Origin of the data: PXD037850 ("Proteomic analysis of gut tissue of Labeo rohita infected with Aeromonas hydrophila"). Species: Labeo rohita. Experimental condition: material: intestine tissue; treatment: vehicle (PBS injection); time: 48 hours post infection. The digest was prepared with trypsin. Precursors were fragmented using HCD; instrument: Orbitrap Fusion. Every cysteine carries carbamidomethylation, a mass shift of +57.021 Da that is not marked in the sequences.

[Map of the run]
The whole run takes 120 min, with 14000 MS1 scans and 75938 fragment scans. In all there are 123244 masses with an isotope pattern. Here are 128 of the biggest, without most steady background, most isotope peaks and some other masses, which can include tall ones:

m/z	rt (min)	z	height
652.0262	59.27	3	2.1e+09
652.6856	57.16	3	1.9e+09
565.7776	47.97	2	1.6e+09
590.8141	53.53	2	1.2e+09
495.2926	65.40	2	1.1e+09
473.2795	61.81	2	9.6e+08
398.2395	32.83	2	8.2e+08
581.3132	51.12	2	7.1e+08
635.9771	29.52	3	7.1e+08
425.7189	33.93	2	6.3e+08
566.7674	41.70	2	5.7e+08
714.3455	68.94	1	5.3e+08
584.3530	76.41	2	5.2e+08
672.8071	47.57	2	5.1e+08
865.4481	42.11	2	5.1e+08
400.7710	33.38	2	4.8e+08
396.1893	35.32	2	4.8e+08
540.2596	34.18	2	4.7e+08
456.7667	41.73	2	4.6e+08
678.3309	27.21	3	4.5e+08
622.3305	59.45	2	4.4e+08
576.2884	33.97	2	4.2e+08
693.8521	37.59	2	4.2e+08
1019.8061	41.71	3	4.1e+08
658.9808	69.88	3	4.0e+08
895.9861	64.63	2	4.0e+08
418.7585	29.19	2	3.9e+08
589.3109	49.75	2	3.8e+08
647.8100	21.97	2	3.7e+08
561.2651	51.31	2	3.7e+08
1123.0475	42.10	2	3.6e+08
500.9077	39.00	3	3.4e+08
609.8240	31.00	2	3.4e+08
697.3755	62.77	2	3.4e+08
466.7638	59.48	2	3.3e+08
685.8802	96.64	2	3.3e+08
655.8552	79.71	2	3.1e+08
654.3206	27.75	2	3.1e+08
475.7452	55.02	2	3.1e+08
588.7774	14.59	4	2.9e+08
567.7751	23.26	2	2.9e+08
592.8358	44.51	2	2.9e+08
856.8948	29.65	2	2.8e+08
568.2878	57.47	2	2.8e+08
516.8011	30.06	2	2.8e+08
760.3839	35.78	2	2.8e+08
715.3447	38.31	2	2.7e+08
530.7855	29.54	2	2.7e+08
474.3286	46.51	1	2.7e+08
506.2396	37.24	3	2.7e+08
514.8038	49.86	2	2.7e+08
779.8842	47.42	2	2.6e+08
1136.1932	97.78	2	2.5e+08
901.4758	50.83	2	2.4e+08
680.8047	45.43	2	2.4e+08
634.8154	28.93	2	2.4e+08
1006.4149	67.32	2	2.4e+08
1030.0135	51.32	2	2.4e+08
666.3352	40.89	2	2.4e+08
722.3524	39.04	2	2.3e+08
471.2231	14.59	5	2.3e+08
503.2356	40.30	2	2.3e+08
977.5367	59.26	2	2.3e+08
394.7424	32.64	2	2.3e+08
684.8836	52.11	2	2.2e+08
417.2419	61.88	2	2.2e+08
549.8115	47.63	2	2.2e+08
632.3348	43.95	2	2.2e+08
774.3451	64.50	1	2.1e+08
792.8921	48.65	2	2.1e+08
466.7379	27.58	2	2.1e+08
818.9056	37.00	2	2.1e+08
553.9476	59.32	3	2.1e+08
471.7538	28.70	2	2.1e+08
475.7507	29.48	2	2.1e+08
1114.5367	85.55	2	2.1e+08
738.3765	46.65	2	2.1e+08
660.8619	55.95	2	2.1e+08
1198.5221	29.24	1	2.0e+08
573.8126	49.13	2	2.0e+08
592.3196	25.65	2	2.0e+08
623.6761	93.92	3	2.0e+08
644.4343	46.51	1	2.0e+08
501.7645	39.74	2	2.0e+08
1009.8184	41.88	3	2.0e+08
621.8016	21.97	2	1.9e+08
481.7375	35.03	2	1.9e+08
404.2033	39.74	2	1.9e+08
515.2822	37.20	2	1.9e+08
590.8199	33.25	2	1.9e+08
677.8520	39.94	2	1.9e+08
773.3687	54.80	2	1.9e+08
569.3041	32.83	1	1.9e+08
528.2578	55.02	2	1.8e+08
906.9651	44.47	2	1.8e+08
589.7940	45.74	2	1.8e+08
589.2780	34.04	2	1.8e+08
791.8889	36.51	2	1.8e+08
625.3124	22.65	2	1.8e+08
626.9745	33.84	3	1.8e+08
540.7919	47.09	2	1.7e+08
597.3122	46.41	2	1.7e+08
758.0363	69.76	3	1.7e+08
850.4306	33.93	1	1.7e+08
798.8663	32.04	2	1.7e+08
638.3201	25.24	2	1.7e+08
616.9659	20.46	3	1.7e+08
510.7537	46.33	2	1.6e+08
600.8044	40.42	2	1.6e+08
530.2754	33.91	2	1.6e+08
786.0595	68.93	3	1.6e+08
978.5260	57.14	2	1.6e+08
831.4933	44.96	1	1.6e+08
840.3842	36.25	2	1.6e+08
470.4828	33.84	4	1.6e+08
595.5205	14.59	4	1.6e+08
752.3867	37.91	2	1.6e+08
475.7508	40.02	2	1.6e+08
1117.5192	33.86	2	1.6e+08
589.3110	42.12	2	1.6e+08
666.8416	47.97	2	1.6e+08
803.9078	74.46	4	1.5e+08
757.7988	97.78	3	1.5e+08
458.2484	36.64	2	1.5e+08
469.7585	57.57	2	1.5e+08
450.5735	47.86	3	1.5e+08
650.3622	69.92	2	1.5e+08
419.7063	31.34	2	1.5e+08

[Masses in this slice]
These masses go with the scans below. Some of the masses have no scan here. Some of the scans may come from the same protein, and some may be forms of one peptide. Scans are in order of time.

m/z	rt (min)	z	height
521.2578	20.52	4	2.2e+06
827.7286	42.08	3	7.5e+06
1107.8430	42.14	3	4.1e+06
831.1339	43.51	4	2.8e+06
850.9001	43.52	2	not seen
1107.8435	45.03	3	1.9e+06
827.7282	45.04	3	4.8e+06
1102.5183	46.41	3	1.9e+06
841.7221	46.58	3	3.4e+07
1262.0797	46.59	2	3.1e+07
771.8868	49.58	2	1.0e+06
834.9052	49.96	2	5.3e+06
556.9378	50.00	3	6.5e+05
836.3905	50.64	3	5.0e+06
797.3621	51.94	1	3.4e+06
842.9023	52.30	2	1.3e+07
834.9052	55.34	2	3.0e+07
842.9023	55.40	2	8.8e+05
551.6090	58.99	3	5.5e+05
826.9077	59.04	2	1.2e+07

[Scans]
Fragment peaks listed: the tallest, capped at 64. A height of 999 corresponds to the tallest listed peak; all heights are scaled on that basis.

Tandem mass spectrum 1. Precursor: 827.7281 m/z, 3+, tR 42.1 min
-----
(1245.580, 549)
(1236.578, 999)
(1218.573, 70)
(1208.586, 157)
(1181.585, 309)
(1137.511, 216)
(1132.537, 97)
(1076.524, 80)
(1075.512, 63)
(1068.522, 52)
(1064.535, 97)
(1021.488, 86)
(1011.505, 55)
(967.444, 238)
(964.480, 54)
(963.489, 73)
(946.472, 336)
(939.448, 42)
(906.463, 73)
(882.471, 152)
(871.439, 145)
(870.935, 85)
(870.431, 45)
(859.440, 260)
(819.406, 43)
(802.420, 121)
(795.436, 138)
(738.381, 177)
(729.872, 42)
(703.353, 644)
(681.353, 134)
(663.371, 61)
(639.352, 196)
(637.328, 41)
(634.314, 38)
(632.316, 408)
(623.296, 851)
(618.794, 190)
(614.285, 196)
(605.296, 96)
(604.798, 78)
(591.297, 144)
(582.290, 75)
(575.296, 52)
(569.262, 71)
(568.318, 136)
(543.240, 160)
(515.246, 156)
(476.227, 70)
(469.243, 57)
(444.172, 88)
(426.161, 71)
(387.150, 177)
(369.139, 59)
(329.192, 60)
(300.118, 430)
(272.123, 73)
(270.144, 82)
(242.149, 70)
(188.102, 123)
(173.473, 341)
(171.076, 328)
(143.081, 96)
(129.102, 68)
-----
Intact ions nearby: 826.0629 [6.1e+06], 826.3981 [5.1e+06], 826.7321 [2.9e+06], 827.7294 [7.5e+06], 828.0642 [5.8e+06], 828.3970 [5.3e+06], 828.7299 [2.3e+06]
Peak assignments: {"y3": 329.19, "y4": 476.23, "y5": 575.30, "y6": 632.32, "y7": 703.35, "y8": 802.42, "y9": 859.44, "y10": 946.47, "y11": 1075.51, "y12": 1132.54, "y13": 1245.58, "y13^2": 623.30, "b11": 967.44, "b13": 1137.51, "b13^2": 569.26, "b14": 1236.58, "b14^2": 618.79, "y6-64": 568.32, "y7-64": 639.35, "y10-64": 882.47, "y13-64": 1181.59, "y13-64^2": 591.30, "y13-18^2": 614.29, "b14-18": 1218.57, "a11": 939.45, "a14": 1208.59, "internal P[+15.9949]G-28": 143.08, "internal P[+15.9949]G": 171.08, "internal P[+15.9949]GV": 270.14, "internal GEP[+15.9949]": 300.12, "internal P[+15.9949]GES": 387.15, "internal P[+15.9949]GESG": 444.17, "internal P[+15.9949]GESGV": 543.24, "internal PKGEP[+15.9949]G": 582.29, "y11 13C": 1076.52}
Candidate sequences:
1) GDTGPAGPKGEP[+15.9949]GVP[+15.9949]GESGVAGVM[+15.9949]GPR, probability 0.70
2) none of these, probability 0.30
From: Collagen alpha-1(I) chain (H4Q32_017025, A0ABQ8M7K3), if the peptide is right

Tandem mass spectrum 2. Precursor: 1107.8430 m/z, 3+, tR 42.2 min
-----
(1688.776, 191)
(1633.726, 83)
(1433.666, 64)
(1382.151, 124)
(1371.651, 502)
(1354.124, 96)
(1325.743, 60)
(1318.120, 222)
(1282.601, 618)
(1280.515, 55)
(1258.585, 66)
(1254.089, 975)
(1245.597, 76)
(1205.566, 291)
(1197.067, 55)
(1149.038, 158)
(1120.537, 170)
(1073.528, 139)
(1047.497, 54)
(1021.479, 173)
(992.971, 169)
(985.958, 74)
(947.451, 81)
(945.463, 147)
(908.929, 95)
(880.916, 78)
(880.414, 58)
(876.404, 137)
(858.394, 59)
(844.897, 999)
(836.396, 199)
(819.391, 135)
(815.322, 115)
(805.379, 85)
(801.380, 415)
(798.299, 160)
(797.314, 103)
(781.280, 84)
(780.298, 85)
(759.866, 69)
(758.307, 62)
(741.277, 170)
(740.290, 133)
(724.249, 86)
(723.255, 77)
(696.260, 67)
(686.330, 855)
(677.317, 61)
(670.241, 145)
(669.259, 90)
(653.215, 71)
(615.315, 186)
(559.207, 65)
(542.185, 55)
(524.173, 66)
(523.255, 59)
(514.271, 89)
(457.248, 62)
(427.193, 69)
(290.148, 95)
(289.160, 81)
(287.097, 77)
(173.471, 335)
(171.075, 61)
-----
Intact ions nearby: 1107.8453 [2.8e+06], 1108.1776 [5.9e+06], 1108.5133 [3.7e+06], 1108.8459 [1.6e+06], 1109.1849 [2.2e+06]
Peak assignments: no assignments
Candidate sequences: unknown

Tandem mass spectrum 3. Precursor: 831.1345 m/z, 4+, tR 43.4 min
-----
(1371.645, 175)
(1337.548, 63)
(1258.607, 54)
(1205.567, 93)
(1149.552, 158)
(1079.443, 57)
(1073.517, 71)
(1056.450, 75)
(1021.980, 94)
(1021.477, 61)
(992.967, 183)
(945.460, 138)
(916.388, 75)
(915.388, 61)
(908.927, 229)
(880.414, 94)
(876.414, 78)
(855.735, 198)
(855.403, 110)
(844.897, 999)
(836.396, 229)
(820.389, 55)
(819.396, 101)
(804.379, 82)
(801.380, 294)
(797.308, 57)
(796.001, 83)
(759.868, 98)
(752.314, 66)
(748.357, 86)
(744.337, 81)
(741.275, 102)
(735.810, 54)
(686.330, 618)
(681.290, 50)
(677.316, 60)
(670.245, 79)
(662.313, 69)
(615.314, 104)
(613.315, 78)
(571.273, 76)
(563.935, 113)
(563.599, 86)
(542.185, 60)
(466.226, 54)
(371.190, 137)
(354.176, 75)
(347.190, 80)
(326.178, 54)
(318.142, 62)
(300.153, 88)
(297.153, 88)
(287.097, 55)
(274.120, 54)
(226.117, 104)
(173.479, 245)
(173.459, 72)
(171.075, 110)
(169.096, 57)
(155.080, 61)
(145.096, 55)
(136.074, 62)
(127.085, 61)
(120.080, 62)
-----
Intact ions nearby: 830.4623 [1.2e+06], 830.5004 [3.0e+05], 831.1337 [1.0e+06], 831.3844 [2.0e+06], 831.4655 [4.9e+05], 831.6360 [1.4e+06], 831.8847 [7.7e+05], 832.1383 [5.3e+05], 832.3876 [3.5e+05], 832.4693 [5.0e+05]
Peak assignments: no assignments
Candidate sequences: not identified

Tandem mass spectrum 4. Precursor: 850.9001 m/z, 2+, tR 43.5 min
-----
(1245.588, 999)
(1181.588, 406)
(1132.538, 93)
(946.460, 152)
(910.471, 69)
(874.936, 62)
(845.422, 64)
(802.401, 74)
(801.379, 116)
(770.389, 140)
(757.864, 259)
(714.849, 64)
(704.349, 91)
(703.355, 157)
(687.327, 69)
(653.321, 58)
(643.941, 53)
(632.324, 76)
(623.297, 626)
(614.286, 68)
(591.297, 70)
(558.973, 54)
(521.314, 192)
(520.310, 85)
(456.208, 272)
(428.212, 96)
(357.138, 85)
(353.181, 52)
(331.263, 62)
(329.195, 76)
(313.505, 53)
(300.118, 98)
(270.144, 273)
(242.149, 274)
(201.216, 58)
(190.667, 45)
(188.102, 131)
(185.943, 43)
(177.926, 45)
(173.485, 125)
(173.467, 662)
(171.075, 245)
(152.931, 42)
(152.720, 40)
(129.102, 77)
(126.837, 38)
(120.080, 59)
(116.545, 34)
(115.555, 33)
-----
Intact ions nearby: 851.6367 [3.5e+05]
Peak assignments: {"y3": 329.20, "y6": 632.32, "y7": 703.36, "y12": 1132.54, "y13": 1245.59, "y13^2": 623.30, "y16^2": 757.86, "b3": 300.12, "b4": 357.14, "b5": 456.21, "y13-64": 1181.59, "y13-64^2": 591.30, "y13-18^2": 614.29, "a5": 428.21, "internal P[+15.9949]G": 171.08, "internal P[+15.9949]GV": 270.14}
Candidate sequences:
1) GEP[+15.9949]GVP[+15.9949]GESGVAGVM[+15.9949]GPR, probability 0.85
2) none of these, probability 0.15
From: Collagen alpha-1(I) chain (H4Q32_017025, A0ABQ8M7K3)

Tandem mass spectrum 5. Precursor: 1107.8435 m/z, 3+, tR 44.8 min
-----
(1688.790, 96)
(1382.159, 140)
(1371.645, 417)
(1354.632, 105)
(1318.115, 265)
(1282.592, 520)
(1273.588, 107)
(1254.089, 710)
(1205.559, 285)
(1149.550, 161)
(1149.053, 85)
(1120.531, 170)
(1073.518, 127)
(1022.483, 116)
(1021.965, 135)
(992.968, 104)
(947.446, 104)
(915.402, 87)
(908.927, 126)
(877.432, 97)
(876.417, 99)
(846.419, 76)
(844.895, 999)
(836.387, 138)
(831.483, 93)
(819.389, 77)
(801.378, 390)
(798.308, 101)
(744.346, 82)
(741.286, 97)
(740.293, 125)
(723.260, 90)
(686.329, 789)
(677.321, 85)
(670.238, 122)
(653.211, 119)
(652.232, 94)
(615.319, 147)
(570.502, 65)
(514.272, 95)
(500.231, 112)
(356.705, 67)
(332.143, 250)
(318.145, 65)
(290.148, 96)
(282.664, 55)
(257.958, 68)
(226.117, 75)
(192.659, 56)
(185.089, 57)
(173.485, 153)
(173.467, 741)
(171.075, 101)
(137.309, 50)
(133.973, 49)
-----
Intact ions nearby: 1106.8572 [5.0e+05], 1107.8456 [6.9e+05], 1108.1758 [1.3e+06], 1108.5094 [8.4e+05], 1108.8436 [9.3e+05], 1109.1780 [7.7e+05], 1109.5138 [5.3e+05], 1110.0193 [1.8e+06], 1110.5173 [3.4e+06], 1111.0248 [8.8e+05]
Peak assignments: no assignments
Candidate sequences: unknown

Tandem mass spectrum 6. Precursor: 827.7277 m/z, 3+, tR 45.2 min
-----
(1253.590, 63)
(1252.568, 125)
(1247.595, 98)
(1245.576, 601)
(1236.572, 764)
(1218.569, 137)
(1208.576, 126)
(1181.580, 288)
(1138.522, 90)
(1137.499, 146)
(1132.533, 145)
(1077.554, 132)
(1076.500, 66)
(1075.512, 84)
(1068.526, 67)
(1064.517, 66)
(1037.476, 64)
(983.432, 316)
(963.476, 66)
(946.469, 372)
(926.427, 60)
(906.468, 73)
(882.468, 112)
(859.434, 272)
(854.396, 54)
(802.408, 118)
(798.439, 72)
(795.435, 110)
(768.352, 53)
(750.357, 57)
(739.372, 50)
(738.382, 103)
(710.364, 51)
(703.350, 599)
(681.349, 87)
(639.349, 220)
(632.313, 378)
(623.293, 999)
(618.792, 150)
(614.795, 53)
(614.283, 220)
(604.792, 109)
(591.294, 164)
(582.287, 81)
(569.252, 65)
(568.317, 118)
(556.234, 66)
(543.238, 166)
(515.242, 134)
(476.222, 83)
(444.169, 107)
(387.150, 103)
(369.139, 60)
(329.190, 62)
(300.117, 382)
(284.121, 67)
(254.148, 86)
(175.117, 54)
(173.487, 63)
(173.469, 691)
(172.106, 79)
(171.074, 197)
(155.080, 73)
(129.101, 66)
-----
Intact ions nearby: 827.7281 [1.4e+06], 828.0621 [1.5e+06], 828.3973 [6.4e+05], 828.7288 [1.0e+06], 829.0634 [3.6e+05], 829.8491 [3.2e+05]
Relative to scan 4, the neutral mass is about 780.38 Da heavier. Shared peaks include that scan's y3, y6, y7, y12, y13 and y13^2. Moved by the same mass: scan 4's b4 to 1137.50 (b13 here), b5 to 1236.57 (b14 here).
Peak assignments: {"y1": 175.12, "y3": 329.19, "y4": 476.22, "y6": 632.31, "y7": 703.35, "y8": 802.41, "y9": 859.43, "y10": 946.47, "y11": 1075.51, "y12": 1132.53, "y13": 1245.58, "y13^2": 623.29, "y20^2": 963.48, "b7": 556.23, "b10": 854.40, "b11": 983.43, "b13": 1137.50, "b13^2": 569.25, "b14": 1236.57, "b14^2": 618.79, "b17^2": 768.35, "y6-64": 568.32, "y7-64": 639.35, "y9-64": 795.44, "y10-64": 882.47, "y13-64": 1181.58, "y13-64^2": 591.29, "y13-18^2": 614.28, "b14-18": 1218.57, "a14": 1208.58, "internal GP": 155.08, "internal GP[+15.9949]": 171.07, "internal PGV": 254.15, "internal GEP": 284.12, "internal P[+15.9949]GE": 300.12, "internal P[+15.9949]GES": 387.15, "internal P[+15.9949]GESG": 444.17, "internal P[+15.9949]GESGV": 543.24, "internal P[+15.9949]KGEPG": 582.29}
Candidate sequences:
1) GDTGPAGP[+15.9949]KGEPGVP[+15.9949]GESGVAGVM[+15.9949]GPR, probability 0.60
2) GDTGP[+15.9949]AGPKGEPGVP[+15.9949]GESGVAGVM[+15.9949]GPR, probability 0.10
3) none of these, probability 0.30
The site of the modification is ambiguous.
From: Collagen alpha-1(I) chain (H4Q32_017025, A0ABQ8M7K3), if the peptide is right

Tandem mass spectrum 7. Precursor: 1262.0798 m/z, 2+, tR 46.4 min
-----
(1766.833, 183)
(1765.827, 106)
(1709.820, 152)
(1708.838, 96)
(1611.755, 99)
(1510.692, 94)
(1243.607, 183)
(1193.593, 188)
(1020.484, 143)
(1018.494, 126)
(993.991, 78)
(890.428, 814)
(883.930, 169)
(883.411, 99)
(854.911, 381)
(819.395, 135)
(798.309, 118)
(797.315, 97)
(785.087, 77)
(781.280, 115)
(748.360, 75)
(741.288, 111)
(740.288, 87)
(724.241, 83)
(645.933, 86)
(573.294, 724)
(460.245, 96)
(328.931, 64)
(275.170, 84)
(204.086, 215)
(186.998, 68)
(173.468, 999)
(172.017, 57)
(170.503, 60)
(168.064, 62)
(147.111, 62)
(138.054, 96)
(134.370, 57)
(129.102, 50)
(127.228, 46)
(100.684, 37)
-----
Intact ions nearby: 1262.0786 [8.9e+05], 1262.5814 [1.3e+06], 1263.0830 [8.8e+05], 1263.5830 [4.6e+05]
Peak assignments: {"y1": 147.11, "y3": 275.17, "y6": 460.25, "y7": 573.29, "y10": 890.43, "y12": 1018.49, "y15": 1243.61, "y19": 1611.76, "y20": 1708.84, "y20^2": 854.91, "y21": 1765.83, "y21^2": 883.41, "y1-18": 129.10, "b9-18": 740.29, "b9-17": 741.29, "b10-18": 797.32, "b10-17": 798.31, "y21 13C": 1766.83}
Candidate sequences:
1) GNDGNTGAAGPP[+15.9949]GPTGPAGAP[+15.9949]GFP[+15.9949]GGAGAK, probability 0.35
2) none of these, probability 0.65
From: Collagen alpha-1(I) chain (H4Q32_017025, A0ABQ8M7K3), if the peptide is right

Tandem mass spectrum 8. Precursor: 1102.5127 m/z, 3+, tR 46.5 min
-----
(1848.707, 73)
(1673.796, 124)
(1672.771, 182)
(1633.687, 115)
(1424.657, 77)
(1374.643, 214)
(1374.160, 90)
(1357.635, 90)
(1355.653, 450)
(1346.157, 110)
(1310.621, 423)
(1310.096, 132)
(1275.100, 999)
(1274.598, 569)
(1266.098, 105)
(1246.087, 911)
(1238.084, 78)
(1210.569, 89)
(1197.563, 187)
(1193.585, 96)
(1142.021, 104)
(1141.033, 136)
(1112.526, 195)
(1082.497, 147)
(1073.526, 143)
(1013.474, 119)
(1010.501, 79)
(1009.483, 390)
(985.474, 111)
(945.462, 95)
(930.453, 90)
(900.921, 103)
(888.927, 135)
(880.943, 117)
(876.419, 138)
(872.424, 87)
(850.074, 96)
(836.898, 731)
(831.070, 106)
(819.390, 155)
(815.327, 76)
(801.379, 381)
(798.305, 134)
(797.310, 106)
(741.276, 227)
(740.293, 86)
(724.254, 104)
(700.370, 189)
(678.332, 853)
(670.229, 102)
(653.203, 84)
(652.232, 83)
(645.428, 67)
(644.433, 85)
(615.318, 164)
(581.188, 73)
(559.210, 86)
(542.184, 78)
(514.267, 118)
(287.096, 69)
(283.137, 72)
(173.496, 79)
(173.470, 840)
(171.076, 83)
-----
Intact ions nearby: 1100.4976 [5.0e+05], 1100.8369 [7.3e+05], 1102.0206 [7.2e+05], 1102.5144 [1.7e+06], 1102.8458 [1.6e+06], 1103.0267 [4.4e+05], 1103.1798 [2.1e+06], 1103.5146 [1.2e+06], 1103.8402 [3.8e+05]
Peak assignments: no assignments
Candidate sequences: none found

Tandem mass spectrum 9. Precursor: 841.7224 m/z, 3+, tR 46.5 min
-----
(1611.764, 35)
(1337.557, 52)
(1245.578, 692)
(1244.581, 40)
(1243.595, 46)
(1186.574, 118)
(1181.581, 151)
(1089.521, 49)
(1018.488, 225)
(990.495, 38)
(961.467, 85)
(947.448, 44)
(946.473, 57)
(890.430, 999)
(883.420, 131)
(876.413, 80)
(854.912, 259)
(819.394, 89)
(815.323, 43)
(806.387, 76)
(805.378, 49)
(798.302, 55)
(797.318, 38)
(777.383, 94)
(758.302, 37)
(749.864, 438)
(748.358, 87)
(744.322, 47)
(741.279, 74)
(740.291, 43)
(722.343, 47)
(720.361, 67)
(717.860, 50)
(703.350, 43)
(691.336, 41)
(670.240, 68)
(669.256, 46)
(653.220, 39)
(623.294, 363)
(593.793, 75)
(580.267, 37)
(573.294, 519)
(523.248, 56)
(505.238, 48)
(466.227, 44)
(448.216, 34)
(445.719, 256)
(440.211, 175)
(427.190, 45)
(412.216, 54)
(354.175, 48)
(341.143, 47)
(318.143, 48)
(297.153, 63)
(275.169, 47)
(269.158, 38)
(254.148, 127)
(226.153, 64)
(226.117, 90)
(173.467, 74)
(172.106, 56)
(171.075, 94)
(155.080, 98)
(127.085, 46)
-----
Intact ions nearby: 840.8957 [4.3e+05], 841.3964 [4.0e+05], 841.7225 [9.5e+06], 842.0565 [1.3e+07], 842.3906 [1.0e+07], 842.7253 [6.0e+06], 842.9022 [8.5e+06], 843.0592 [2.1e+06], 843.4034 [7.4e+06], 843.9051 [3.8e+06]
Peak assignments: {"y3": 275.17, "y7": 573.29, "y8": 720.36, "y9": 777.38, "y10": 890.43, "y10^2": 445.72, "y11": 961.47, "y12": 1018.49, "y13": 1089.52, "y14": 1186.57, "y14^2": 593.79, "y15": 1243.60, "y18^2": 749.86, "y19": 1611.76, "y19^2": 806.39, "y20^2": 854.91, "y21^2": 883.42, "b9": 758.30, "b10": 815.32, "b16": 1337.56, "b8-18": 669.26, "b8-17": 670.24, "b9-18": 740.29, "b9-17": 741.28, "b10-18": 797.32, "b10-17": 798.30, "internal GP-28": 127.09, "internal GP": 155.08, "internal P[+15.9949]G": 171.08, "internal AGP": 226.12, "internal AAGP": 297.15, "internal P[+15.9949]GF": 318.14, "internal P[+15.9949]GGAGA": 427.19, "internal PP[+15.9949]GPT": 466.23, "internal PP[+15.9949]GPTG": 523.25}
Candidate sequences:
1) GNDGNTGAAGPP[+15.9949]GPTGPAGAP[+15.9949]GFP[+15.9949]GGAGAK, probability 0.40
2) none of these, probability 0.60
From: Collagen alpha-1(I) chain (H4Q32_017025, A0ABQ8M7K3), if the peptide is right

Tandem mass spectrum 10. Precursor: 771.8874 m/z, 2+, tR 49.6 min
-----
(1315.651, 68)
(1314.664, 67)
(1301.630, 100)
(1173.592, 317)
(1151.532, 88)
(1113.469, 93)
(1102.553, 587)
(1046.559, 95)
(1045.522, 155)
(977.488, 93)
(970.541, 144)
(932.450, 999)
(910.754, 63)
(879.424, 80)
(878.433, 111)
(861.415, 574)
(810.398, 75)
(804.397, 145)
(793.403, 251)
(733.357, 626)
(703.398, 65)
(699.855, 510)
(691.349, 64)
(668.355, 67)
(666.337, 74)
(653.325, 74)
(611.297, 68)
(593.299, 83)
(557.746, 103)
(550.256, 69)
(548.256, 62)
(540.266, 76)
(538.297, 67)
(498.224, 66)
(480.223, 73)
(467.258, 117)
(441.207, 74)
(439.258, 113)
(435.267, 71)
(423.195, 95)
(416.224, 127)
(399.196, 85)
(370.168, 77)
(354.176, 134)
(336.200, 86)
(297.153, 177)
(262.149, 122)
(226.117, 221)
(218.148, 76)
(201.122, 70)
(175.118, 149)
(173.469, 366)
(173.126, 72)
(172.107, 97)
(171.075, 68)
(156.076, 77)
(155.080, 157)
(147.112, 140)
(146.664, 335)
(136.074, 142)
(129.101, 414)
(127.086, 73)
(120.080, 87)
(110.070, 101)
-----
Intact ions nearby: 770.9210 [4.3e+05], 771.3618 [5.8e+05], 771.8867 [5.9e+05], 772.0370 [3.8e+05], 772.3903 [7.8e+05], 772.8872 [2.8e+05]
Peak assignments: {"y1": 175.12, "y4": 416.22, "y7": 733.36, "y8": 804.40, "y9": 861.42, "y10": 932.45, "y11": 1045.52, "y12": 1102.55, "y13": 1173.59, "y15": 1301.63, "y16^2": 699.86, "b5": 370.17, "b6": 441.21, "b7": 498.22, "b11": 810.40, "y4-17": 399.20, "y16-17^2": 691.35, "b6-18": 423.20, "b7-18": 480.22, "b8-18": 593.30, "internal PG-28": 127.09, "internal PG": 155.08, "internal P[+15.9949]G": 171.08, "internal PGA": 226.12, "internal PGAA": 297.15, "internal PGAAG": 354.18, "internal PGAAGI": 467.26, "imm(F)": 120.08}
Candidate sequences:
1) GSPGAAGIAGAP[+15.9949]GFP[+15.9949]GAR, probability 0.70
2) none of these, probability 0.30
From: Collagen alpha-1(I) chain (H4Q32_017025, A0ABQ8M7K3), if the peptide is right

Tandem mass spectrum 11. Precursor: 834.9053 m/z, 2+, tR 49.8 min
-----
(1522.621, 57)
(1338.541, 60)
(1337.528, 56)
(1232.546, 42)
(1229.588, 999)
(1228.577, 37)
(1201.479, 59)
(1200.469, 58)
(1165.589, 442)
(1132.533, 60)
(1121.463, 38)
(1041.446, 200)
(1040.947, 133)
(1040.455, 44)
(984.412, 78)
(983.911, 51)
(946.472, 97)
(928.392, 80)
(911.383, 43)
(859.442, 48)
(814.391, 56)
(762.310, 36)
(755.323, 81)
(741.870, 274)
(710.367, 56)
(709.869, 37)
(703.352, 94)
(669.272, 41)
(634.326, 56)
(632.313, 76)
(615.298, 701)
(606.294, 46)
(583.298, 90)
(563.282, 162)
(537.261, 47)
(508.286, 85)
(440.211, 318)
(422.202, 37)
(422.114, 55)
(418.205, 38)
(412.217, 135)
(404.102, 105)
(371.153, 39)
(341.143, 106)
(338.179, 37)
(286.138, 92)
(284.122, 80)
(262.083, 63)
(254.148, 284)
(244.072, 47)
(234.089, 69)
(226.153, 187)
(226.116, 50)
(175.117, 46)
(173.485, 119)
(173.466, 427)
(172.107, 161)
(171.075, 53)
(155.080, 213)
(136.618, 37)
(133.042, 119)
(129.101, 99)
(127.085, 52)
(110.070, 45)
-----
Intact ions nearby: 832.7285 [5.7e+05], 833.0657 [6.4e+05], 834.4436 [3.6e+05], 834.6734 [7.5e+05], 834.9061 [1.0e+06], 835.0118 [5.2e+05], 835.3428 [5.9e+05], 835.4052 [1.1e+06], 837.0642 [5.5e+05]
Compared with scan 4, the neutral mass is about 31.99 Da lighter. Recurring here: scan 4's y6, y7 and y12. Moved by the same mass, divided by the ion's charge: scan 4's y16^2 to 741.87.
Peak assignments: {"y1": 175.12, "y6": 632.31, "y7": 703.35, "y9": 859.44, "y10": 946.47, "y12": 1132.53, "y13": 1229.59, "y13^2": 615.30, "y16^2": 741.87, "b3": 284.12, "b4": 341.14, "b5": 440.21, "b6": 537.26, "y13-64": 1165.59, "y13-64^2": 583.30, "y13-18^2": 606.29, "y16-64^2": 709.87, "b5-18": 422.20, "a5": 412.22, "internal PGV": 254.15, "internal PGES": 371.15, "y16-64^2 13C": 710.37}
Candidate sequences:
1) GEPGVPGESGVAGVM[+15.9949]GPR, probability 0.99
From: Collagen alpha-1(I) chain (H4Q32_017025, A0ABQ8M7K3)

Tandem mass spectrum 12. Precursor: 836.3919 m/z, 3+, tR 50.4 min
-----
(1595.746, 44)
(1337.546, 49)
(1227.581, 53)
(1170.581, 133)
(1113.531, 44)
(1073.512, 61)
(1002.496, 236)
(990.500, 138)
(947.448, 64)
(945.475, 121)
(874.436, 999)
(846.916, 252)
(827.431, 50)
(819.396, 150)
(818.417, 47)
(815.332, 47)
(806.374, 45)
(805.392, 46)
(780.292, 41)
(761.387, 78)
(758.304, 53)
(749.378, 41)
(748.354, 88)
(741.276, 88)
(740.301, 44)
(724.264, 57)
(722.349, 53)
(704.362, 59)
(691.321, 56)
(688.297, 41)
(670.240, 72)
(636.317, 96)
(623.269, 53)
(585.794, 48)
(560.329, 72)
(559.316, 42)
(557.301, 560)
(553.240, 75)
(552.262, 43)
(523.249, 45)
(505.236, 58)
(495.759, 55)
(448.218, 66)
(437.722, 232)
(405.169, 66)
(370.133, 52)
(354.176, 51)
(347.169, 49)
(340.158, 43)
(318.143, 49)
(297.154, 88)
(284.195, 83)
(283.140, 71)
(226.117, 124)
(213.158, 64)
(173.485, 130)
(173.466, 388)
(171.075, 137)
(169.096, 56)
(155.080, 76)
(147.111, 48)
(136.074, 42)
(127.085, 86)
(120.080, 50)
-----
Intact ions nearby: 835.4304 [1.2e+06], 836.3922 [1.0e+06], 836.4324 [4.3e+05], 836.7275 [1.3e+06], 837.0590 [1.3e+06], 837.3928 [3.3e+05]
Peak assignments: {"y1": 147.11, "y7": 557.30, "y8": 704.36, "y9": 761.39, "y10": 874.44, "y10^2": 437.72, "y11": 945.48, "y12": 1002.50, "y14": 1170.58, "y14^2": 585.79, "y20^2": 846.92, "b9": 758.30, "b10": 815.33, "y26-18^2": 1073.51, "b8-17": 670.24, "b9-18": 740.30, "b9-17": 741.28, "internal GP-28": 127.09, "internal GP": 155.08, "internal PA": 169.10, "internal P[+15.9949]G": 171.08, "internal AGP": 226.12, "internal GPAG": 283.14, "internal AAGP": 297.15, "internal P[+15.9949]GF": 318.14, "internal PGGAG": 340.16, "internal PP[+15.9949]GPTG": 523.25, "imm(F)": 120.08}
Candidate sequences:
1) GNDGNTGAAGPP[+15.9949]GPTGPAGAP[+15.9949]GFPGGAGAK, probability 0.35
2) none of these, probability 0.65
From: Collagen alpha-1(I) chain (H4Q32_017025, A0ABQ8M7K3), if the peptide is right

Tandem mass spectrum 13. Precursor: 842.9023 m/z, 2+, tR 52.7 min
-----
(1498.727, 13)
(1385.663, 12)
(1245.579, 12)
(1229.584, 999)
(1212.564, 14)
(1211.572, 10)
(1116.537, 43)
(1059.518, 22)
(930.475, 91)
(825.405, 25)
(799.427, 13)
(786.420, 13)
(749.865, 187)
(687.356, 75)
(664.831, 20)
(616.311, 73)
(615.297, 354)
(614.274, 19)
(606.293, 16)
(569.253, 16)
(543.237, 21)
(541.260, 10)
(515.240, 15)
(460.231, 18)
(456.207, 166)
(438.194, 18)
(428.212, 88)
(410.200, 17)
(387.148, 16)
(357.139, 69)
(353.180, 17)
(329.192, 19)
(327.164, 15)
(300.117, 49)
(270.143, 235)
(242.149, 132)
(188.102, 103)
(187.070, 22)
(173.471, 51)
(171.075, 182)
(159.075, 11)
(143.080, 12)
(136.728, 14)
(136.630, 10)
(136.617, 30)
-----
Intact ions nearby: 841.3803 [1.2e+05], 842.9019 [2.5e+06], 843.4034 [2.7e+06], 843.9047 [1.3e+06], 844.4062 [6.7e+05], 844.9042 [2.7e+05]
Against scan 11, the neutral mass is about 15.99 Da heavier. The peaks in common include scan 11's y13 and y13^2. Moved by the same mass, divided by the ion's charge: scan 11's b3 to 300.12, b4 to 357.14, b5 to 456.21, y16^2 to 749.87.
Peak assignments: {"y3": 329.19, "y4": 460.23, "y7": 687.36, "y8": 786.42, "y10": 930.48, "y11": 1059.52, "y12": 1116.54, "y13": 1229.58, "y13^2": 615.30, "y14^2": 664.83, "y16": 1498.73, "y16^2": 749.87, "b2": 187.07, "b3": 300.12, "b4": 357.14, "b5": 456.21, "b6": 569.25, "y13-18": 1211.57, "y13-17": 1212.56, "y13-18^2": 606.29, "b5-18": 438.19, "a2": 159.08, "a5": 428.21, "a6": 541.26, "internal P[+15.9949]G-28": 143.08, "internal P[+15.9949]G": 171.08, "internal P[+15.9949]GV": 270.14, "internal GVP[+15.9949]G": 327.16, "internal P[+15.9949]GES": 387.15, "internal P[+15.9949]GESGV": 543.24}
Candidate sequences:
1) GEP[+15.9949]GVP[+15.9949]GESGVAGVMGPR, probability 0.90
From: Collagen alpha-1(I) chain (H4Q32_017025, A0ABQ8M7K3)

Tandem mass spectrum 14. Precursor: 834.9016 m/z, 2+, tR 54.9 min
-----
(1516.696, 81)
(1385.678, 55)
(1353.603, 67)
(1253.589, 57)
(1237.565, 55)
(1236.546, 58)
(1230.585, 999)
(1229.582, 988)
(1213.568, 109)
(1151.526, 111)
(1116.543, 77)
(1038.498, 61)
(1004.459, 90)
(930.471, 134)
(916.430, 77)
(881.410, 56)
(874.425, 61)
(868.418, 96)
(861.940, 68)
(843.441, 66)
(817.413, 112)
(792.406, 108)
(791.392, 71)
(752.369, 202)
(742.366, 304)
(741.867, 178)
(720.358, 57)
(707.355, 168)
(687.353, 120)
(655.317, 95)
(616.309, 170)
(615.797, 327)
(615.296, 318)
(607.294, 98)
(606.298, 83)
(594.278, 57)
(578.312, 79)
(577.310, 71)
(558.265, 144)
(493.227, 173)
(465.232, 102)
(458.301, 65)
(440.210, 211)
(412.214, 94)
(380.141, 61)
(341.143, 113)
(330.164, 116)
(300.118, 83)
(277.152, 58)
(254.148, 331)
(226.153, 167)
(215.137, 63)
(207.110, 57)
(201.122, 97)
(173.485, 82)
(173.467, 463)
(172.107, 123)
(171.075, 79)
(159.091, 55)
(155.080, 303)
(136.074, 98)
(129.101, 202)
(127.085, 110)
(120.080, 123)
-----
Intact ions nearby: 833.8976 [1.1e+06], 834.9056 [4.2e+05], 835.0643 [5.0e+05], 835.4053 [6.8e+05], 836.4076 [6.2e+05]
Peak assignments: {"y6": 616.31, "y7": 687.35, "y9": 843.44, "y10": 930.47, "y12": 1116.54, "y13": 1229.58, "y13^2": 615.30, "y15": 1385.68, "y16^2": 741.87, "b4": 341.14, "b5": 440.21, "y13-18^2": 606.30, "a5": 412.21, "internal PGV": 254.15, "internal P[+15.9949]GE": 300.12, "y13^2 13C": 615.80, "y16^2 13C": 742.37, "y13 13C": 1230.59}
Candidate sequences:
1) GEPGVP[+15.9949]GESGVAGVMGPR, probability 0.40
2) none of these, probability 0.60
From: Collagen alpha-1(I) chain (H4Q32_017025, A0ABQ8M7K3), if the peptide is right

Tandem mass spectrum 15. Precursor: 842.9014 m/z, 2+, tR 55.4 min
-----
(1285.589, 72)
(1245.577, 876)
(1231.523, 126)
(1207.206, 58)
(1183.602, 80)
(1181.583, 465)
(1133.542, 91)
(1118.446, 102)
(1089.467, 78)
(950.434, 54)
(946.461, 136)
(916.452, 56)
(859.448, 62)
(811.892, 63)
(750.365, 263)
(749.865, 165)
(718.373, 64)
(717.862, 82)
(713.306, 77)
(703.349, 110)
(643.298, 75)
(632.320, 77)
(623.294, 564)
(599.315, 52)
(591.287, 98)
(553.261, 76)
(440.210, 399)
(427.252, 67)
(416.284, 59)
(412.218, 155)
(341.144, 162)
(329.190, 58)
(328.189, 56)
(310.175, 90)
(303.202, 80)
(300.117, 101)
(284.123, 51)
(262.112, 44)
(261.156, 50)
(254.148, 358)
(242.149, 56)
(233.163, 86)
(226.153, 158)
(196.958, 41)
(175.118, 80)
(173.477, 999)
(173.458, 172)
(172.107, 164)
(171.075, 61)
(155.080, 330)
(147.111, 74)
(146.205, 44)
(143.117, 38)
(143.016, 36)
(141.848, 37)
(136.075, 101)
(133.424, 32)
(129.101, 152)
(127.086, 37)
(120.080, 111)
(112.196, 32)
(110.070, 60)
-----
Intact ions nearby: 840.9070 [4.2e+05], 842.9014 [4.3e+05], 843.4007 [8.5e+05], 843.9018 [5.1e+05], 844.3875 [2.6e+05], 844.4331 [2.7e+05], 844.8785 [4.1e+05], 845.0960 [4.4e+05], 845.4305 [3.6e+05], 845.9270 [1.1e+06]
Relative to scan 11, this peptide measures about 15.99 Da heavier. The peaks in common include scan 11's b3, b4, b5, y1, y6, y7, y9 and y10. Moved by the same mass, divided by the ion's charge: scan 11's b6 to 553.26, y13 to 1245.58, y13^2 to 623.29, y16^2 to 749.87.
Peak assignments: {"y1": 175.12, "y3": 329.19, "y6": 632.32, "y7": 703.35, "y9": 859.45, "y10": 946.46, "y13": 1245.58, "y13^2": 623.29, "y16^2": 749.87, "b3": 284.12, "b4": 341.14, "b5": 440.21, "b6": 553.26, "y13-64": 1181.58, "y16-64^2": 717.86, "a5": 412.22, "internal PGV": 254.15, "internal P[+15.9949]GE": 300.12, "y16^2 13C": 750.37}
Candidate sequences:
1) GEPGVP[+15.9949]GESGVAGVM[+15.9949]GPR, probability 0.85
2) none of these, probability 0.15
From: Collagen alpha-1(I) chain (H4Q32_017025, A0ABQ8M7K3)

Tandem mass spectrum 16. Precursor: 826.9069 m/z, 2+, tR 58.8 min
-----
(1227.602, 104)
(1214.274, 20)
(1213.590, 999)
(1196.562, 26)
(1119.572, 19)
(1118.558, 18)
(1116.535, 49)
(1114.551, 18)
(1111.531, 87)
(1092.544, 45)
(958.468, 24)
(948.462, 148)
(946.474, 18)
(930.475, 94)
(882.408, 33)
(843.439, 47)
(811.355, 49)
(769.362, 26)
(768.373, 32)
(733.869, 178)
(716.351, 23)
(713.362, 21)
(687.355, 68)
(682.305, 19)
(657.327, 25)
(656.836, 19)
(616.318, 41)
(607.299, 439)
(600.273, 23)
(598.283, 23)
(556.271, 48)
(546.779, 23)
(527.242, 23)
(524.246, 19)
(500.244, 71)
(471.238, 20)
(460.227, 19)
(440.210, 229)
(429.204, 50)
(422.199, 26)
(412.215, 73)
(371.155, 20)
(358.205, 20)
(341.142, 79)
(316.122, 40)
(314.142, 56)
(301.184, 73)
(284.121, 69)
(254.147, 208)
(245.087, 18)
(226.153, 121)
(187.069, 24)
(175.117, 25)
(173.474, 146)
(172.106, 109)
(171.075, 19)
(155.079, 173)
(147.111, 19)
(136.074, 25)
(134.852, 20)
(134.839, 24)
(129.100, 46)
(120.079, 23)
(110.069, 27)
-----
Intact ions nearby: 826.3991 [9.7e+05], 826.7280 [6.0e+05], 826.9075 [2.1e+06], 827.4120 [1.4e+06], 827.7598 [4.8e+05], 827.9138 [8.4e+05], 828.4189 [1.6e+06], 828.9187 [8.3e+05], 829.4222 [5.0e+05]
Relative to scan 11, this peptide measures about 16.00 Da lighter. The peaks in common include scan 11's b3, b4, b5 and y1. Moved by the same mass: scan 11's y6 to 616.32, y7 to 687.36, y9 to 843.44, y10 to 930.48, y12 to 1116.54.
Peak assignments: {"y1": 175.12, "y4": 460.23, "y6": 616.32, "y7": 687.36, "y9": 843.44, "y10": 930.48, "y12": 1116.54, "y13": 1213.59, "y13^2": 607.30, "y14^2": 656.84, "y16^2": 733.87, "b2": 187.07, "b3": 284.12, "b4": 341.14, "b5": 440.21, "y13-17": 1196.56, "b5-18": 422.20, "a5": 412.22, "internal PG": 155.08, "internal PGV": 254.15, "internal PGES": 371.16, "internal PGESGV": 527.24}
Candidate sequences:
1) GEPGVPGESGVAGVMGPR, probability 0.99
From: Collagen alpha-1(I) chain (H4Q32_017025, A0ABQ8M7K3)

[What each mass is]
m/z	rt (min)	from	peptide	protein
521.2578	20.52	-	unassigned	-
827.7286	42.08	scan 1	GDTGPAGPKGEP[+15.9949]GVP[+15.9949]GESGVAGVM[+15.9949]GPR (uncertain)	Collagen alpha-1(I) chain (A0ABQ8M7K3), if the peptide is right
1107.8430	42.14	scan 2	unassigned	-
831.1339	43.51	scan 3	unassigned	-
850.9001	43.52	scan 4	GEP[+15.9949]GVP[+15.9949]GESGVAGVM[+15.9949]GPR	Collagen alpha-1(I) chain (A0ABQ8M7K3)
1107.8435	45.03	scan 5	unassigned	-
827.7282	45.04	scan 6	GDTGPAGP[+15.9949]KGEPGVP[+15.9949]GESGVAGVM[+15.9949]GPR (uncertain)	Collagen alpha-1(I) chain (A0ABQ8M7K3), if the peptide is right
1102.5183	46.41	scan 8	unassigned	-
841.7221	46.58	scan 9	GNDGNTGAAGPP[+15.9949]GPTGPAGAP[+15.9949]GFP[+15.9949]GGAGAK (only a guess)	Collagen alpha-1(I) chain (A0ABQ8M7K3), if the peptide is right
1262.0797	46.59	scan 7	GNDGNTGAAGPP[+15.9949]GPTGPAGAP[+15.9949]GFP[+15.9949]GGAGAK (only a guess)	Collagen alpha-1(I) chain (A0ABQ8M7K3), if the peptide is right
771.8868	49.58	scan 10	GSPGAAGIAGAP[+15.9949]GFP[+15.9949]GAR (uncertain)	Collagen alpha-1(I) chain (A0ABQ8M7K3), if the peptide is right
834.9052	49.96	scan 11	GEPGVPGESGVAGVM[+15.9949]GPR	Collagen alpha-1(I) chain (A0ABQ8M7K3)
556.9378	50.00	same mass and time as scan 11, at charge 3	GEPGVPGESGVAGVM[+15.9949]GPR	Collagen alpha-1(I) chain (A0ABQ8M7K3)
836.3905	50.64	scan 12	GNDGNTGAAGPP[+15.9949]GPTGPAGAP[+15.9949]GFPGGAGAK (only a guess)	Collagen alpha-1(I) chain (A0ABQ8M7K3), if the peptide is right
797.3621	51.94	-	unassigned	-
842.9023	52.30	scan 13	GEP[+15.9949]GVP[+15.9949]GESGVAGVMGPR	Collagen alpha-1(I) chain (A0ABQ8M7K3)
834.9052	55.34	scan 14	GEPGVP[+15.9949]GESGVAGVMGPR (only a guess)	Collagen alpha-1(I) chain (A0ABQ8M7K3), if the peptide is right
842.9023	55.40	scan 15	GEPGVP[+15.9949]GESGVAGVM[+15.9949]GPR	Collagen alpha-1(I) chain (A0ABQ8M7K3)
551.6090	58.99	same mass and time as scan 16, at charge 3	GEPGVPGESGVAGVMGPR	Collagen alpha-1(I) chain (A0ABQ8M7K3)
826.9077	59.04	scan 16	GEPGVPGESGVAGVMGPR	Collagen alpha-1(I) chain (A0ABQ8M7K3)